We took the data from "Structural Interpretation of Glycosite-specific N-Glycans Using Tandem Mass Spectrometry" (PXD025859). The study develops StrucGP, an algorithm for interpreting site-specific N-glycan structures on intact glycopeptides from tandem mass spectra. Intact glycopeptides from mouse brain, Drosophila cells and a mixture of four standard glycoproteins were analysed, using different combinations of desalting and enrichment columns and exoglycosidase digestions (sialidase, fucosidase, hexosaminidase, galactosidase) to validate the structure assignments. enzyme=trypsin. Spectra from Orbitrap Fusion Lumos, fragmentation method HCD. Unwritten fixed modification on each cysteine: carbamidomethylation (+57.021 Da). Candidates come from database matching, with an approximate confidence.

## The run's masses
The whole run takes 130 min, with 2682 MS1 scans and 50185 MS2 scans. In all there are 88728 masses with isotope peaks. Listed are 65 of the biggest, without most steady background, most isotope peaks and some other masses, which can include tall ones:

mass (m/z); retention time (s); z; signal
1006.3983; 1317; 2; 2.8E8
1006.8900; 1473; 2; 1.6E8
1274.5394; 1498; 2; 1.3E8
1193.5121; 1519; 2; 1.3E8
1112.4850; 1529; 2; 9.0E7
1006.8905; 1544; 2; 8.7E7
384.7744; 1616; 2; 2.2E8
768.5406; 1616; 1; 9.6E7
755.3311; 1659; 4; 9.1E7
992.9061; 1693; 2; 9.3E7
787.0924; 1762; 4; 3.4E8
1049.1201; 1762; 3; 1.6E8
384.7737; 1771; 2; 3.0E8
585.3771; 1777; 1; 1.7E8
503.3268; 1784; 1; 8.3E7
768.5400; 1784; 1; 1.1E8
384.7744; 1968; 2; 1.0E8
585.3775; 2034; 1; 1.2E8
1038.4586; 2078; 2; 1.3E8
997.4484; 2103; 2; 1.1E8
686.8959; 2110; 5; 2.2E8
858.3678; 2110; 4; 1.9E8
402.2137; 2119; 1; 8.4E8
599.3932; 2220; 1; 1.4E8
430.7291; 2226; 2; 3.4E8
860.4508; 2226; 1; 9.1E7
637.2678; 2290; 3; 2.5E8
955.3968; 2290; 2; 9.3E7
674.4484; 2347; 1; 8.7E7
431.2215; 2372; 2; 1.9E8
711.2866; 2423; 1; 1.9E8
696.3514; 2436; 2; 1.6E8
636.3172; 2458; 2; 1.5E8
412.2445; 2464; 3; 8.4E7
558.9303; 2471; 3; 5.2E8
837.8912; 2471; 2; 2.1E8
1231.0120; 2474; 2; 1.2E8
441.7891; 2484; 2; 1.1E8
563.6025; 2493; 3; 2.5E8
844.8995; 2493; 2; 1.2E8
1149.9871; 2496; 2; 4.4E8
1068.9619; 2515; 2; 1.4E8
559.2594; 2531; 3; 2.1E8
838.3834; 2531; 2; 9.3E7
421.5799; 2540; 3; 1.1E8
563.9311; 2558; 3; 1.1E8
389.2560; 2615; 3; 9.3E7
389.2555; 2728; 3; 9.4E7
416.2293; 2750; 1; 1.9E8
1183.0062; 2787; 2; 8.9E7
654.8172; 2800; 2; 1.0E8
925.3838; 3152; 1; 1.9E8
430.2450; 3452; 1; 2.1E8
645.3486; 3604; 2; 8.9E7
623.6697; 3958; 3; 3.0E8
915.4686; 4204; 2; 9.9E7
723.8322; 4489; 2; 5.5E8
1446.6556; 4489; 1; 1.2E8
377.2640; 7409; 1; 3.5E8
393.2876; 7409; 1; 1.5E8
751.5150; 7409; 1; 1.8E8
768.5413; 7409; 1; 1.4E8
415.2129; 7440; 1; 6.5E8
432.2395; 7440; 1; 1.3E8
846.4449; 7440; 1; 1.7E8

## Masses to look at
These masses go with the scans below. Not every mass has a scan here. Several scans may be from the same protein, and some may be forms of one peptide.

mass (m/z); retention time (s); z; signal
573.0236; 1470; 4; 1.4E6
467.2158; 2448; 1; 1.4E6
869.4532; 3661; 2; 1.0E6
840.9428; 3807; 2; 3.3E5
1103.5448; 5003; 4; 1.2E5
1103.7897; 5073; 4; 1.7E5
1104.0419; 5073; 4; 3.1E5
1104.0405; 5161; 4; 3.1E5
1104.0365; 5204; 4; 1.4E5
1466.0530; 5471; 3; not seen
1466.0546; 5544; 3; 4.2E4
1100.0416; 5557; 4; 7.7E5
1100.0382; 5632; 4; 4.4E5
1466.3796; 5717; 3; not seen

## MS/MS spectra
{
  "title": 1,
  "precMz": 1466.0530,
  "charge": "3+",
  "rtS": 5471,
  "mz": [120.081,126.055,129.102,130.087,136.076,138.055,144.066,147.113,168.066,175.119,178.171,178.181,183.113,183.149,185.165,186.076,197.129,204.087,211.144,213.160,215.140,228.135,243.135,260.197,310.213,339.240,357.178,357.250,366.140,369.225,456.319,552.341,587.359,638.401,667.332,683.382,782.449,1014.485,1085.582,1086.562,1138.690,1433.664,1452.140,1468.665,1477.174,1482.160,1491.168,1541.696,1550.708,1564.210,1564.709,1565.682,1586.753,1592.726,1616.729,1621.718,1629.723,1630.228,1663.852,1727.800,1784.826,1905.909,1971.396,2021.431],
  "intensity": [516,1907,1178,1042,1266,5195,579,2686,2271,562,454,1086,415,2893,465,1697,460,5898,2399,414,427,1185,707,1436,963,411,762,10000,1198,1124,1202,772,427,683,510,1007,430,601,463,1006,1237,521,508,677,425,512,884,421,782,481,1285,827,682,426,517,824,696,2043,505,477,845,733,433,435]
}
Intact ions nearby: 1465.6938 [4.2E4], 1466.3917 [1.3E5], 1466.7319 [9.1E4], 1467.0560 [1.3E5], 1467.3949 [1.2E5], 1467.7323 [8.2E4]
Annotated peaks: [(147.11, "y1"), (260.20, "y2"), (357.25, "y3"), (456.32, "y4"), (587.36, "y5"), (1138.69, "y10"), (228.14, "b2"), (357.18, "b3"), (1086.56, "b10"), (1663.85, "b15"), (1564.21, "b28 2+"), (1629.72, "b29 2+"), (129.10, "y1-H2O"), (130.09, "y1-NH3"), (339.24, "y3-H2O"), (1482.16, "b27-NH3 2+"), (310.21, "internal-PIV"), (552.34, "internal-PIVLE"), (683.38, "internal-PIVLEM"), (120.08, "F immonium"), (136.08, "Y immonium"), (1564.71, "b28 2+ isotope"), (1630.23, "b29 2+ isotope")]
Possible identities:
1. LNQ(+0.98)ATVTSNRPGLFYGQCSEICGSNHSFMPIVLEMVPLK, 0.80
2. LN(+0.98)QATVTSNRPGLFYGQCSEICGSNHSFMPIVLEMVPLK, 0.05
The peaks do not settle the modification site.

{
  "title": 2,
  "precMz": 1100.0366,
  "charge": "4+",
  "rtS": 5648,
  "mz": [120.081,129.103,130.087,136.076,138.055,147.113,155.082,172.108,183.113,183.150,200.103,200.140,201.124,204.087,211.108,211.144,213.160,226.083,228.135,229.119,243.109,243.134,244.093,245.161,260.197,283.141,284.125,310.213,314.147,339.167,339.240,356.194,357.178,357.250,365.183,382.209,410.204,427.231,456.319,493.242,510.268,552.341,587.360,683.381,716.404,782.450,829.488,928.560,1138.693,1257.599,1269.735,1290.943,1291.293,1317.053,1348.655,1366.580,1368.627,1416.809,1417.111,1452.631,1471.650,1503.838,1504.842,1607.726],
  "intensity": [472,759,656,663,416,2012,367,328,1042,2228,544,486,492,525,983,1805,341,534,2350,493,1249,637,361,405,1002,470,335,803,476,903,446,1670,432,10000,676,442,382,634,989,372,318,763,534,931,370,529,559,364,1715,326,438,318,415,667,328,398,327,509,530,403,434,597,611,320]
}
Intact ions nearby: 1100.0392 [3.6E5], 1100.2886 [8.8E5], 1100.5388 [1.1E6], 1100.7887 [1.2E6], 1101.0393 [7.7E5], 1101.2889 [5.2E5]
Annotated peaks: [(147.11, "y1"), (260.20, "y2"), (357.25, "y3"), (456.32, "y4"), (587.36, "y5"), (716.40, "y6"), (829.49, "y7"), (928.56, "y8"), (1138.69, "y10"), (1269.74, "y11"), (1416.81, "y12"), (1503.84, "y13"), (1257.60, "y33 3+"), (228.14, "b2"), (356.19, "b3"), (427.23, "b4"), (129.10, "y1-H2O"), (130.09, "y1-NH3"), (339.24, "y3-H2O"), (211.11, "b2-NH3"), (339.17, "b3-NH3"), (410.20, "b4-NH3"), (510.27, "b5-H2O"), (200.14, "a2"), (155.08, "internal-PG"), (172.11, "internal-QA-CO"), (183.11, "internal-TV-H2O"), (183.15, "internal-PI-CO"), (200.10, "internal-QA"), (201.12, "internal-TV"), (211.14, "internal-PI"), (213.16, "internal-IV"), (243.11, "internal-NQ"), (243.13, "internal-EI"), (310.21, "internal-PIV"), (314.15, "internal-NQA"), (552.34, "internal-PIVLE"), (683.38, "internal-PIVLEM"), (120.08, "F immonium"), (136.08, "Y immonium"), (1504.84, "y13 isotope")]
Possible identities:
1. LNQATVTSN(+0.98)RPGLFYGQ(+0.98)CSEICGSNHSFMPIVLEMVPLK, 0.25
2. LNQATVTSNRPGLFYGQ(+0.98)CSEICGSN(+0.98)HSFMPIVLEMVPLK, 0.25
3. LNQATVTSN(+0.98)RPGLFYGQCSEICGSN(+0.98)HSFMPIVLEMVPLK, 0.15
4. LNQATVTSNR(+0.98)PGLFYGQ(+0.98)CSEICGSNHSFMPIVLEMVPLK, 0.05
The peaks do not settle the modification site.

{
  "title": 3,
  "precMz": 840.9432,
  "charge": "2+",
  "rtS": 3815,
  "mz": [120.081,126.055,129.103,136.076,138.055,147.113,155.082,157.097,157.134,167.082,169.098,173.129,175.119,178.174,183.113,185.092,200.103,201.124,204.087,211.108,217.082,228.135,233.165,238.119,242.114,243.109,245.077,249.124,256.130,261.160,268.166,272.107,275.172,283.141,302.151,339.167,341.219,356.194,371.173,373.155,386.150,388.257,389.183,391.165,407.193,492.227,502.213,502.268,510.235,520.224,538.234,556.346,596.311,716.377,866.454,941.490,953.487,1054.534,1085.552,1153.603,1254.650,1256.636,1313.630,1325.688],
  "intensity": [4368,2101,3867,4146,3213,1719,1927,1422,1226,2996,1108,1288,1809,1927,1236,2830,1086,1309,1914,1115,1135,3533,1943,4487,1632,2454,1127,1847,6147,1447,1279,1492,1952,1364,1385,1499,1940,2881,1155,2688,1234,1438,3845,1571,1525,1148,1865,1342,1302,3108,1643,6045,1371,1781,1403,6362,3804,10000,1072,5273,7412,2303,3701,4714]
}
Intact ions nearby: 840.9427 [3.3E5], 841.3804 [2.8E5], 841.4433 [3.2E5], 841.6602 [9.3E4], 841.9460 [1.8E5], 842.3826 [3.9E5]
Annotated peaks: [(596.31, "y5"), (866.45, "y7"), (953.49, "y8"), (1054.53, "y9"), (1153.60, "y10"), (1254.65, "y11"), (1325.69, "y12"), (228.14, "b2"), (356.19, "b3"), (211.11, "b2-NH3"), (339.17, "b3-NH3"), (268.17, "internal-PGL"), (120.08, "F immonium"), (136.08, "Y immonium")]
Possible identities:
1. LNQATVTSNRPGLFY, 0.99

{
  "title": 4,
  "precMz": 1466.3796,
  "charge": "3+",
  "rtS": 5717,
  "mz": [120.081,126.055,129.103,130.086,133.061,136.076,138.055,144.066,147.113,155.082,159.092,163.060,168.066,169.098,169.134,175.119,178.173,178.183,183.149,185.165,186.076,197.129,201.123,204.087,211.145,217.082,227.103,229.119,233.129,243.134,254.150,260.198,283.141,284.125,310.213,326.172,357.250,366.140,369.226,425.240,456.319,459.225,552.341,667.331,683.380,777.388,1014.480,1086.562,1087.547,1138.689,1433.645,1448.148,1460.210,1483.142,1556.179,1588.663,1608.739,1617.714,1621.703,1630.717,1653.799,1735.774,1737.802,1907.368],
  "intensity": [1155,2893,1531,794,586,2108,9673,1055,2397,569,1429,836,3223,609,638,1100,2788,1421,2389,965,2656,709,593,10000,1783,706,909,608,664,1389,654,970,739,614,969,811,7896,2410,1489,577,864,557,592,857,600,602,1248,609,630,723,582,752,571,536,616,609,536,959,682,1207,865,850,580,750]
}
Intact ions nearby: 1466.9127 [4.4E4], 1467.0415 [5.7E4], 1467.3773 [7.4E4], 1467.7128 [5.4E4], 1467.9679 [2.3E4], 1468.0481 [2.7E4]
Annotated peaks: [(147.11, "y1"), (260.20, "y2"), (357.25, "y3"), (456.32, "y4"), (1138.69, "y10"), (1086.56, "y19 2+"), (229.12, "b2"), (1087.55, "b10"), (129.10, "y1-H2O"), (130.09, "y1-NH3"), (1556.18, "b28-NH3 2+"), (1621.70, "b29-NH3 2+"), (201.12, "a2"), (310.21, "internal-PIV"), (552.34, "internal-PIVLE"), (683.38, "internal-PIVLEM"), (120.08, "F immonium"), (136.08, "Y immonium")]
Possible identities:
1. LN(+0.98)Q(+0.98)ATVTSNRPGLFYGQCSEICGSNHSFMPIVLEMVPLK, 0.25
2. LN(+0.98)QATVTSN(+0.98)RPGLFYGQCSEICGSNHSFMPIVLEMVPLK, 0.15
3. LN(+0.98)QATVTSNRPGLFYGQ(+0.98)CSEICGSNHSFMPIVLEMVPLK, 0.05
4. LN(+0.98)QATVTSNRPGLFYGQCSEICGSNHSFMPIVLEMVPLK with an M+1 precursor, 0.05

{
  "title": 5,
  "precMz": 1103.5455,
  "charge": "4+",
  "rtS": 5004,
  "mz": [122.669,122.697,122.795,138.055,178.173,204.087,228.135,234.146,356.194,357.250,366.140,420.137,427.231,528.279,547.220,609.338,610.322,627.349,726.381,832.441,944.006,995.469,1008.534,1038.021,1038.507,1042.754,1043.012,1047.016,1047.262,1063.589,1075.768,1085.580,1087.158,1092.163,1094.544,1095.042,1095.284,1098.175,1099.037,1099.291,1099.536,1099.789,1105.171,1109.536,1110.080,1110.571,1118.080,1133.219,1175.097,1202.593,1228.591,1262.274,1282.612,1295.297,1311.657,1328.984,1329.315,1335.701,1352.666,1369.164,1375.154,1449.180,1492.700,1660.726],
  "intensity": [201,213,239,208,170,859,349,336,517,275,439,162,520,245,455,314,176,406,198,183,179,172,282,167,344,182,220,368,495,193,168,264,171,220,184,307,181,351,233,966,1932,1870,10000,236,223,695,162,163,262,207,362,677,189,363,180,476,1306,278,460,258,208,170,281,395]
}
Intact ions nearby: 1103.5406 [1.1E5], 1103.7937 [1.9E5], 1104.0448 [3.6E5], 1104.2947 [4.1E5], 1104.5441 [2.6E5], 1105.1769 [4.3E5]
Annotated peaks: [(357.25, "y3"), (1038.02, "y18 2+"), (1202.59, "y21 2+"), (1282.61, "y22 2+"), (1375.15, "y24 2+"), (1109.54, "y29 3+"), (1228.59, "y32 3+"), (1262.27, "y33 3+"), (1295.30, "y34 3+"), (1328.98, "y35 3+"), (1352.67, "y36 3+"), (228.14, "b2"), (356.19, "b3"), (427.23, "b4"), (528.28, "b5"), (627.35, "b6"), (1085.58, "b10"), (609.34, "b6-H2O"), (610.32, "b6-NH3"), (1335.70, "b13-NH3"), (1099.04, "prec-H2O 4+"), (1099.29, "prec-NH3 4+"), (1099.54, "prec-NH3 4+ isotope"), (1099.79, "prec-NH3 4+ 2nd isotope"), (1329.32, "y35 3+ isotope")]
Possible identities:
1. LNQATVTSNRPGLFYGQCSEICGSNHSFM(+15.99)PIVLEMVPLK, 0.45
2. LNQATVTSNRPGLFYGQCSEICGSNHSFMPIVLEM(+15.99)VPLK, 0.45
The peaks do not settle the modification site.

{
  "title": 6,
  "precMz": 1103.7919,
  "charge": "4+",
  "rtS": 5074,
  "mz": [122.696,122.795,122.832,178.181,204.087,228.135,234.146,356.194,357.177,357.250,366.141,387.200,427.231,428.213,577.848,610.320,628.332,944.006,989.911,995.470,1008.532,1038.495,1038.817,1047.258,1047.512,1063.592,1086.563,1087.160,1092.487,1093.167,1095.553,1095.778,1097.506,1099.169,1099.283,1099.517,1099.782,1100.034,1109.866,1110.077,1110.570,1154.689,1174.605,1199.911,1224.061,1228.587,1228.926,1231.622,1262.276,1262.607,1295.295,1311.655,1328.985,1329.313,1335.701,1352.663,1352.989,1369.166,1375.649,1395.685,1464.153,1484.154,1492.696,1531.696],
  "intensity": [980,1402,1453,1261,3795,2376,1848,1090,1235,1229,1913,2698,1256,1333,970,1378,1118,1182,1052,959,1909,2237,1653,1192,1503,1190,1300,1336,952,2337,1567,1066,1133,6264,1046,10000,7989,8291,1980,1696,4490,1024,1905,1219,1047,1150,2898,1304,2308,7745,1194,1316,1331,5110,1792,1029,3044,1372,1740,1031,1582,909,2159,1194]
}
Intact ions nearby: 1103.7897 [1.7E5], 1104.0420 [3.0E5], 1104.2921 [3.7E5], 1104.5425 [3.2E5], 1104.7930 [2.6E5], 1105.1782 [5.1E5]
Annotated peaks: [(357.25, "y3"), (1154.69, "y10"), (577.85, "y10 2+"), (1228.59, "y32 3+"), (1262.28, "y33 3+"), (1295.30, "y34 3+"), (1328.99, "y35 3+"), (1352.66, "y36 3+"), (1395.69, "y37 3+"), (228.14, "b2"), (357.18, "b3"), (428.21, "b4"), (628.33, "b6"), (1086.56, "b10"), (610.32, "b6-H2O"), (1335.70, "b13-H2O"), (1099.28, "prec-H2O 4+"), (1099.52, "prec-NH3 4+"), (1228.93, "y32 3+ isotope"), (1262.61, "y33 3+ isotope"), (1329.31, "y35 3+ isotope"), (1352.99, "y36 3+ isotope")]
Possible identities:
1. LNQ(+0.98)ATVTSNRPGLFYGQCSEICGSNHSFMPIVLEM(+15.99)VPLK, 0.40
2. LNQATVTSNRPGLFYGQCSEICGSN(+0.98)HSFMPIVLEM(+15.99)VPLK, 0.10
The peaks do not settle the modification site.

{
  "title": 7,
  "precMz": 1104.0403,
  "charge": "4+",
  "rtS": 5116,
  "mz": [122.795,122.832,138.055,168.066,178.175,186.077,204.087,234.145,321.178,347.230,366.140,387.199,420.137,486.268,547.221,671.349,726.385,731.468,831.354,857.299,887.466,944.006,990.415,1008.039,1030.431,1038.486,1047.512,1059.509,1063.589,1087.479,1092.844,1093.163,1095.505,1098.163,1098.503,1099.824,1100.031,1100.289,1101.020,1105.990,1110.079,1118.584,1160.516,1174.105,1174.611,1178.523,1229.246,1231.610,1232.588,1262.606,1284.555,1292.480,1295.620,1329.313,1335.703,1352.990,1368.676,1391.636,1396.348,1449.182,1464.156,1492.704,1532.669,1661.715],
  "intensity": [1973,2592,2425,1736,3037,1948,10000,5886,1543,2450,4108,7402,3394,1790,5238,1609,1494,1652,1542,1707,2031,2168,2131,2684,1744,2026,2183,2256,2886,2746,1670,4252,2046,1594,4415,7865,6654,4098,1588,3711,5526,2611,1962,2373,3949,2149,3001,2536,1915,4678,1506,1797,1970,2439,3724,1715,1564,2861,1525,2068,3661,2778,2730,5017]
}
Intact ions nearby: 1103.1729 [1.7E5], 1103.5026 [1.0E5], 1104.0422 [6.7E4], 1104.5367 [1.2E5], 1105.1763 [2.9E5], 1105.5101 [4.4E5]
Annotated peaks: none made
Possible identities: no reliable match

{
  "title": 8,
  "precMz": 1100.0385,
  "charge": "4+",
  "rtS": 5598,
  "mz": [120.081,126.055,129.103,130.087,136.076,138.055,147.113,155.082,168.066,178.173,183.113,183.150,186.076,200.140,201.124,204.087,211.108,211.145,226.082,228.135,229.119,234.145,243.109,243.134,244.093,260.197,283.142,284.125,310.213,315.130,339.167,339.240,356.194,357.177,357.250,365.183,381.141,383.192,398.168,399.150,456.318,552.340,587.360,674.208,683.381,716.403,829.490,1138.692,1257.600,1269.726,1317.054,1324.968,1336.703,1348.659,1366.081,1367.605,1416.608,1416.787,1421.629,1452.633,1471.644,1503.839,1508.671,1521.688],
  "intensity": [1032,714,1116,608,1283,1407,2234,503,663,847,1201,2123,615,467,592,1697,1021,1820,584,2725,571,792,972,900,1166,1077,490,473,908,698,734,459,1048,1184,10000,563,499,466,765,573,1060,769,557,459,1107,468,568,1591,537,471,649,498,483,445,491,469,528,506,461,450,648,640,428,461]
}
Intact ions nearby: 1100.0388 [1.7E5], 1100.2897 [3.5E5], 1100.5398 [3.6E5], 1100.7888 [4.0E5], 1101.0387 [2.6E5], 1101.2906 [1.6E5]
Annotated peaks: [(147.11, "y1"), (260.20, "y2"), (357.25, "y3"), (456.32, "y4"), (587.36, "y5"), (716.40, "y6"), (829.49, "y7"), (1138.69, "y10"), (1269.73, "y11"), (1503.84, "y13"), (228.14, "b2"), (356.19, "b3"), (129.10, "y1-H2O"), (130.09, "y1-NH3"), (339.24, "y3-H2O"), (211.11, "b2-NH3"), (339.17, "b3-NH3"), (200.14, "a2"), (155.08, "internal-PG"), (183.11, "internal-TV-H2O"), (183.15, "internal-PI-CO"), (201.12, "internal-TV"), (211.15, "internal-PI"), (243.11, "internal-NQ"), (243.13, "internal-EI"), (310.21, "internal-PIV"), (552.34, "internal-PIVLE"), (683.38, "internal-PIVLEM"), (120.08, "F immonium"), (136.08, "Y immonium")]
Possible identities:
1. LNQATVTSNRPGLFYGQCSEICGSN(+0.98)HSFMPIVLEMVPLK with an M+1 precursor, 0.15
2. LNQ(+0.98)ATVTSNRPGLFYGQ(+0.98)CSEICGSNHSFMPIVLEMVPLK, 0.15
3. LNQATVTSN(+0.98)RPGLFYGQ(+0.98)CSEICGSNHSFMPIVLEMVPLK, 0.10
4. LNQ(+0.98)ATVTSN(+0.98)RPGLFYGQCSEICGSNHSFMPIVLEMVPLK, 0.10

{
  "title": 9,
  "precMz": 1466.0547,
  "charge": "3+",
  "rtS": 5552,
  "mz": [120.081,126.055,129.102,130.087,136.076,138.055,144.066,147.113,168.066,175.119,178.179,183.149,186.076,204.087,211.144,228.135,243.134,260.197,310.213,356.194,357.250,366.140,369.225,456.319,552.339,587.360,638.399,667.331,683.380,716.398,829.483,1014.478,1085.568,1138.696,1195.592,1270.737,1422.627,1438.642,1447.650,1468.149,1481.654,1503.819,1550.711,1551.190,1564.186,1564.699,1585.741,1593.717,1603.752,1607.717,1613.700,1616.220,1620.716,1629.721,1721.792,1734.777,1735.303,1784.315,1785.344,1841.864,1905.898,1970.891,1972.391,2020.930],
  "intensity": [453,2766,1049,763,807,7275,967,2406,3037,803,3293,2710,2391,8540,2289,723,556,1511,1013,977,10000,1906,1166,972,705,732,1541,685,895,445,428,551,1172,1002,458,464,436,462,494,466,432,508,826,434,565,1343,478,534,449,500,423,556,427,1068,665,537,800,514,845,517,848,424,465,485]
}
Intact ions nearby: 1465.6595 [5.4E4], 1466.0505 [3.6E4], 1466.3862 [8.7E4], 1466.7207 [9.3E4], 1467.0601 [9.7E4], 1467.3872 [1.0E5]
Annotated peaks: [(147.11, "y1"), (260.20, "y2"), (357.25, "y3"), (456.32, "y4"), (587.36, "y5"), (716.40, "y6"), (829.48, "y7"), (1138.70, "y10"), (1503.82, "y13"), (228.14, "b2"), (356.19, "b3"), (1085.57, "b10"), (1564.19, "b28 2+"), (1629.72, "b29 2+"), (1734.78, "b31 2+"), (1784.32, "b32 2+"), (1970.89, "b35 2+"), (129.10, "y1-H2O"), (130.09, "y1-NH3"), (1438.64, "b26-NH3 2+"), (1481.65, "b27-H2O 2+"), (1620.72, "b29-H2O 2+"), (310.21, "internal-PIV"), (552.34, "internal-PIVLE"), (683.38, "internal-PIVLEM"), (120.08, "F immonium"), (136.08, "Y immonium"), (1564.70, "b28 2+ isotope")]
Possible identities:
1. LNQATVTSNRPGLFYGQ(+0.98)CSEICGSNHSFMPIVLEMVPLK, 0.45
2. LNQATVTSNRPGLFYGQCSEICGSN(+0.98)HSFMPIVLEMVPLK, 0.30
The peaks do not settle the modification site.

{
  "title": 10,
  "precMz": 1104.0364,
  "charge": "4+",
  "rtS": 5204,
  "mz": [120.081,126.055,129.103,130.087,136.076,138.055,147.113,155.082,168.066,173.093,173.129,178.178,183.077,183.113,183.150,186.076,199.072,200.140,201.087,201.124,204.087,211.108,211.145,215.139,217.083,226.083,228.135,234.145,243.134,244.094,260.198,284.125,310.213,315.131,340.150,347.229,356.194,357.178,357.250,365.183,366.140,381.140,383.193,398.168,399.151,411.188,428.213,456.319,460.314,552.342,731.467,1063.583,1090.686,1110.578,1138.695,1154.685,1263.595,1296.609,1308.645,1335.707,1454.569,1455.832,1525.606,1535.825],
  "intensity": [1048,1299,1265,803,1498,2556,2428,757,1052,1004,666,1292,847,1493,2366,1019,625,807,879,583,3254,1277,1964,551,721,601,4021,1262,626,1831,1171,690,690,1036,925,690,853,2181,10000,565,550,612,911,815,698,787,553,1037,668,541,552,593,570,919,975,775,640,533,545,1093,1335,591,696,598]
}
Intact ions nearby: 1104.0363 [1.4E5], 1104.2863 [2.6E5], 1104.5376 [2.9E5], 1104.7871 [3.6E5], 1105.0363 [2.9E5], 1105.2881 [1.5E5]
Annotated peaks: [(147.11, "y1"), (260.20, "y2"), (357.25, "y3"), (456.32, "y4"), (1138.70, "y10"), (228.14, "b2"), (357.18, "b3"), (428.21, "b4"), (129.10, "y1-H2O"), (130.09, "y1-NH3"), (1455.83, "y13-CH4SO"), (211.11, "b2-NH3"), (340.15, "b3-NH3"), (411.19, "b4-NH3"), (1335.71, "b13-H2O"), (200.14, "a2"), (310.21, "internal-PIV"), (315.13, "internal-NQ(+0.98)A"), (552.34, "internal-PIVLE"), (120.08, "F immonium"), (136.08, "Y immonium")]
Possible identities:
1. LNQ(+0.98)ATVTSNRPGLFYGQ(+0.98)CSEICGSNHSFM(+15.99)PIVLEMVPLK, 0.20
2. LNQ(+0.98)ATVTSNRPGLFYGQCSEICGSN(+0.98)HSFM(+15.99)PIVLEMVPLK, 0.15
3. LNQ(+0.98)ATVTSN(+0.98)RPGLFYGQCSEICGSNHSFM(+15.99)PIVLEMVPLK, 0.10
4. LNQ(+0.98)ATVTSNRPGLFYGQCSEICGSN(+0.98)HSFMPIVLEM(+15.99)VPLK, 0.10
The peaks do not settle the modification site.

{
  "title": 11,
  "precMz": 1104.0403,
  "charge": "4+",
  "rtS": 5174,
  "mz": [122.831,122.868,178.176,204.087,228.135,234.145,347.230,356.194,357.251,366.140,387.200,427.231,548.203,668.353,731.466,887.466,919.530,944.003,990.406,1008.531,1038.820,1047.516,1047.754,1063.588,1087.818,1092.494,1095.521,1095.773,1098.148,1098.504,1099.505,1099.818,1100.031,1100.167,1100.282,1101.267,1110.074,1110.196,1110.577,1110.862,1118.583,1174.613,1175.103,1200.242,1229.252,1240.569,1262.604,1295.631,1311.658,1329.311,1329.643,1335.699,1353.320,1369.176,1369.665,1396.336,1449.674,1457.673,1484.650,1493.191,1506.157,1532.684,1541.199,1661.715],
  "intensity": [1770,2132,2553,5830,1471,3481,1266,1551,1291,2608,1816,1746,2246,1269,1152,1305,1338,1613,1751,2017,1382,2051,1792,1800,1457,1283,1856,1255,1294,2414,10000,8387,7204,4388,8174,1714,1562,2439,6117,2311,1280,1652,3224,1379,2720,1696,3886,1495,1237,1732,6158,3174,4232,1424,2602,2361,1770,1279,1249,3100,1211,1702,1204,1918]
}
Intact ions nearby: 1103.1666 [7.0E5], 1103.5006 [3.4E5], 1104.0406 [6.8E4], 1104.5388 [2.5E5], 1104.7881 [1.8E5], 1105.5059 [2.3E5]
Annotated peaks: none made
Possible identities: no peptide assigned

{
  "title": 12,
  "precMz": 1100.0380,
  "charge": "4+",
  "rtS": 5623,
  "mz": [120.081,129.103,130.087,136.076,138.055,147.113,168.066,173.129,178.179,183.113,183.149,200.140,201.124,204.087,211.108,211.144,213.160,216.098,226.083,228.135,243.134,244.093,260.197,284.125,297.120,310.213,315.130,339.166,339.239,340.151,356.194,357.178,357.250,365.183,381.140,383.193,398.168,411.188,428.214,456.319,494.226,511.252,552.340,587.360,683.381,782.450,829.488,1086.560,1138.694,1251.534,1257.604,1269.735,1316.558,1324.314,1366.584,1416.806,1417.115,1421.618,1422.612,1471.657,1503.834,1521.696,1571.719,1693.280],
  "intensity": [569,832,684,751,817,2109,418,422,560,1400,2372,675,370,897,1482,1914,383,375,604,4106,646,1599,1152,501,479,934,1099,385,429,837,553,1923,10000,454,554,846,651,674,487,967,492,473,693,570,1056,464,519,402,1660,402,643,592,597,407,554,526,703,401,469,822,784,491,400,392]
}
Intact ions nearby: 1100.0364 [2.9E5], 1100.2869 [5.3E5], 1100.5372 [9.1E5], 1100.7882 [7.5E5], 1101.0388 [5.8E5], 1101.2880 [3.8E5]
Annotated peaks: [(147.11, "y1"), (260.20, "y2"), (357.25, "y3"), (456.32, "y4"), (587.36, "y5"), (829.49, "y7"), (1138.69, "y10"), (1269.74, "y11"), (1416.81, "y12"), (1503.83, "y13"), (228.14, "b2"), (357.18, "b3"), (428.21, "b4"), (1086.56, "b10"), (129.10, "y1-H2O"), (130.09, "y1-NH3"), (339.24, "y3-H2O"), (211.11, "b2-NH3"), (339.17, "b3-H2O"), (340.15, "b3-NH3"), (411.19, "b4-NH3"), (511.25, "b5-H2O"), (200.14, "a2"), (173.13, "internal-TV-CO"), (183.11, "internal-TV-H2O"), (183.15, "internal-PI-CO"), (201.12, "internal-TV"), (211.14, "internal-PI"), (213.16, "internal-IV"), (216.10, "internal-NQ(+0.98)-CO"), (243.13, "internal-EI"), (244.09, "internal-NQ(+0.98)"), (310.21, "internal-PIV"), (315.13, "internal-NQ(+0.98)A"), (552.34, "internal-PIVLE"), (683.38, "internal-PIVLEM"), (120.08, "F immonium"), (136.08, "Y immonium")]
Possible identities:
1. LNQ(+0.98)ATVTSNRPGLFYGQCSEICGSNHSFMPIVLEMVPLK with an M+1 precursor, 0.30
2. LNQ(+0.98)ATVTSN(+0.98)RPGLFYGQCSEICGSNHSFMPIVLEMVPLK, 0.20
3. LNQ(+0.98)ATVTSNRPGLFYGQ(+0.98)CSEICGSNHSFMPIVLEMVPLK, 0.20
4. LNQ(+0.98)ATVTSNRPGLFYGQCSEICGSN(+0.98)HSFMPIVLEMVPLK, 0.10

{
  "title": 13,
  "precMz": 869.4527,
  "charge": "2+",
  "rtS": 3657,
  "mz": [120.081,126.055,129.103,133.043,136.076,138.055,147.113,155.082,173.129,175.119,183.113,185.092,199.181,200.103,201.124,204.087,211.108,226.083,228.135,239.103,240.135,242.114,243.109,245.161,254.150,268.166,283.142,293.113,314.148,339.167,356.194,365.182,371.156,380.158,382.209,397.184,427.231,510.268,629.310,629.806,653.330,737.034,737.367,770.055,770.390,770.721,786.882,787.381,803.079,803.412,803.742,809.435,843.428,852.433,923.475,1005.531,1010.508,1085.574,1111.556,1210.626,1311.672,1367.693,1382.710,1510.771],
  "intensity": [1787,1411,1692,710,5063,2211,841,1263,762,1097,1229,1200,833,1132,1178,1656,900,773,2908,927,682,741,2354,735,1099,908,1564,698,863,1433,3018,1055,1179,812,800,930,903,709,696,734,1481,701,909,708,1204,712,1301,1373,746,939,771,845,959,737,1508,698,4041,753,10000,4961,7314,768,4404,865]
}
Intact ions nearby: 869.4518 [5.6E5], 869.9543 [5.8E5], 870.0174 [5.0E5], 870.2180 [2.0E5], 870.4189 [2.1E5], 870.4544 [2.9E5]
Compared with scan 3, the neutral mass is about 57.02 Da heavier. The peaks in common include scan 3's b2 and b3. Shifted by that mass: scan 3's y5 to 653.33 (y6 here), y7 to 923.48 (y8 here), y8 to 1010.51 (y9 here), y9 to 1111.56 (y10 here), y10 to 1210.63 (y11 here).
Annotated peaks: [(239.10, "y2"), (653.33, "y6"), (809.44, "y7"), (923.48, "y8"), (1010.51, "y9"), (1111.56, "y10"), (1210.63, "y11"), (1311.67, "y12"), (1382.71, "y13"), (1510.77, "y14"), (228.14, "b2"), (356.19, "b3"), (427.23, "b4"), (1085.57, "b10"), (211.11, "b2-NH3"), (339.17, "b3-NH3"), (510.27, "b5-H2O"), (155.08, "internal-PG"), (173.13, "internal-TV-CO"), (183.11, "internal-TV-H2O"), (200.10, "internal-QA"), (201.12, "internal-TV"), (243.11, "internal-NQ"), (268.17, "internal-PGL"), (314.15, "internal-NQA"), (120.08, "F immonium"), (136.08, "Y immonium")]
Possible identities:
1. LNQATVTSNRPGLFYG, 0.99

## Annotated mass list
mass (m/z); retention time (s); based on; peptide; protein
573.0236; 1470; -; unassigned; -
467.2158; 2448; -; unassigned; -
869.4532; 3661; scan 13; LNQATVTSNRPGLFYG; Mtco2
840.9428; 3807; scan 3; LNQATVTSNRPGLFY; Mtco2
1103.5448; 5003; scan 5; LNQATVTSNRPGLFYGQCSEICGSNHSFM(+15.99)PIVLEMVPLK (site uncertain); Mtco2
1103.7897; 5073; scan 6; LNQ(+0.98)ATVTSNRPGLFYGQCSEICGSNHSFMPIVLEM(+15.99)VPLK (only a guess); Mtco2, if the peptide is right
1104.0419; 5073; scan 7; unassigned; -
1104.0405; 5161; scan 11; unassigned; -
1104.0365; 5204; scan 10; LNQ(+0.98)ATVTSNRPGLFYGQ(+0.98)CSEICGSNHSFM(+15.99)PIVLEMVPLK (only a guess); Mtco2, if the peptide is right
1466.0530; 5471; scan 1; LNQ(+0.98)ATVTSNRPGLFYGQCSEICGSNHSFMPIVLEMVPLK (site uncertain); Mtco2
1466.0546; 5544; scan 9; LNQATVTSNRPGLFYGQ(+0.98)CSEICGSNHSFMPIVLEMVPLK (only a guess); Mtco2, if the peptide is right
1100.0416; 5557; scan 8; LNQATVTSNRPGLFYGQCSEICGSN(+0.98)HSFMPIVLEMVPLK with an M+1 precursor (only a guess); Mtco2, if the peptide is right
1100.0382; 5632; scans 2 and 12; LNQ(+0.98)ATVTSNRPGLFYGQCSEICGSNHSFMPIVLEMVPLK with an M+1 precursor (modification uncertain); Mtco2
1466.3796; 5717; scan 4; LN(+0.98)Q(+0.98)ATVTSNRPGLFYGQCSEICGSNHSFMPIVLEMVPLK (only a guess); Mtco2, if the peptide is right

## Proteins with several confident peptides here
- Scans 1, 3, 5, 12 and 13: 3 peptides of Cytochrome c oxidase subunit 2 (Mtco2, P00405). These scans cover residues 179-217 of its 227 residues. Scans 2, 4, 6, 8, 9 and 10 may belong here too.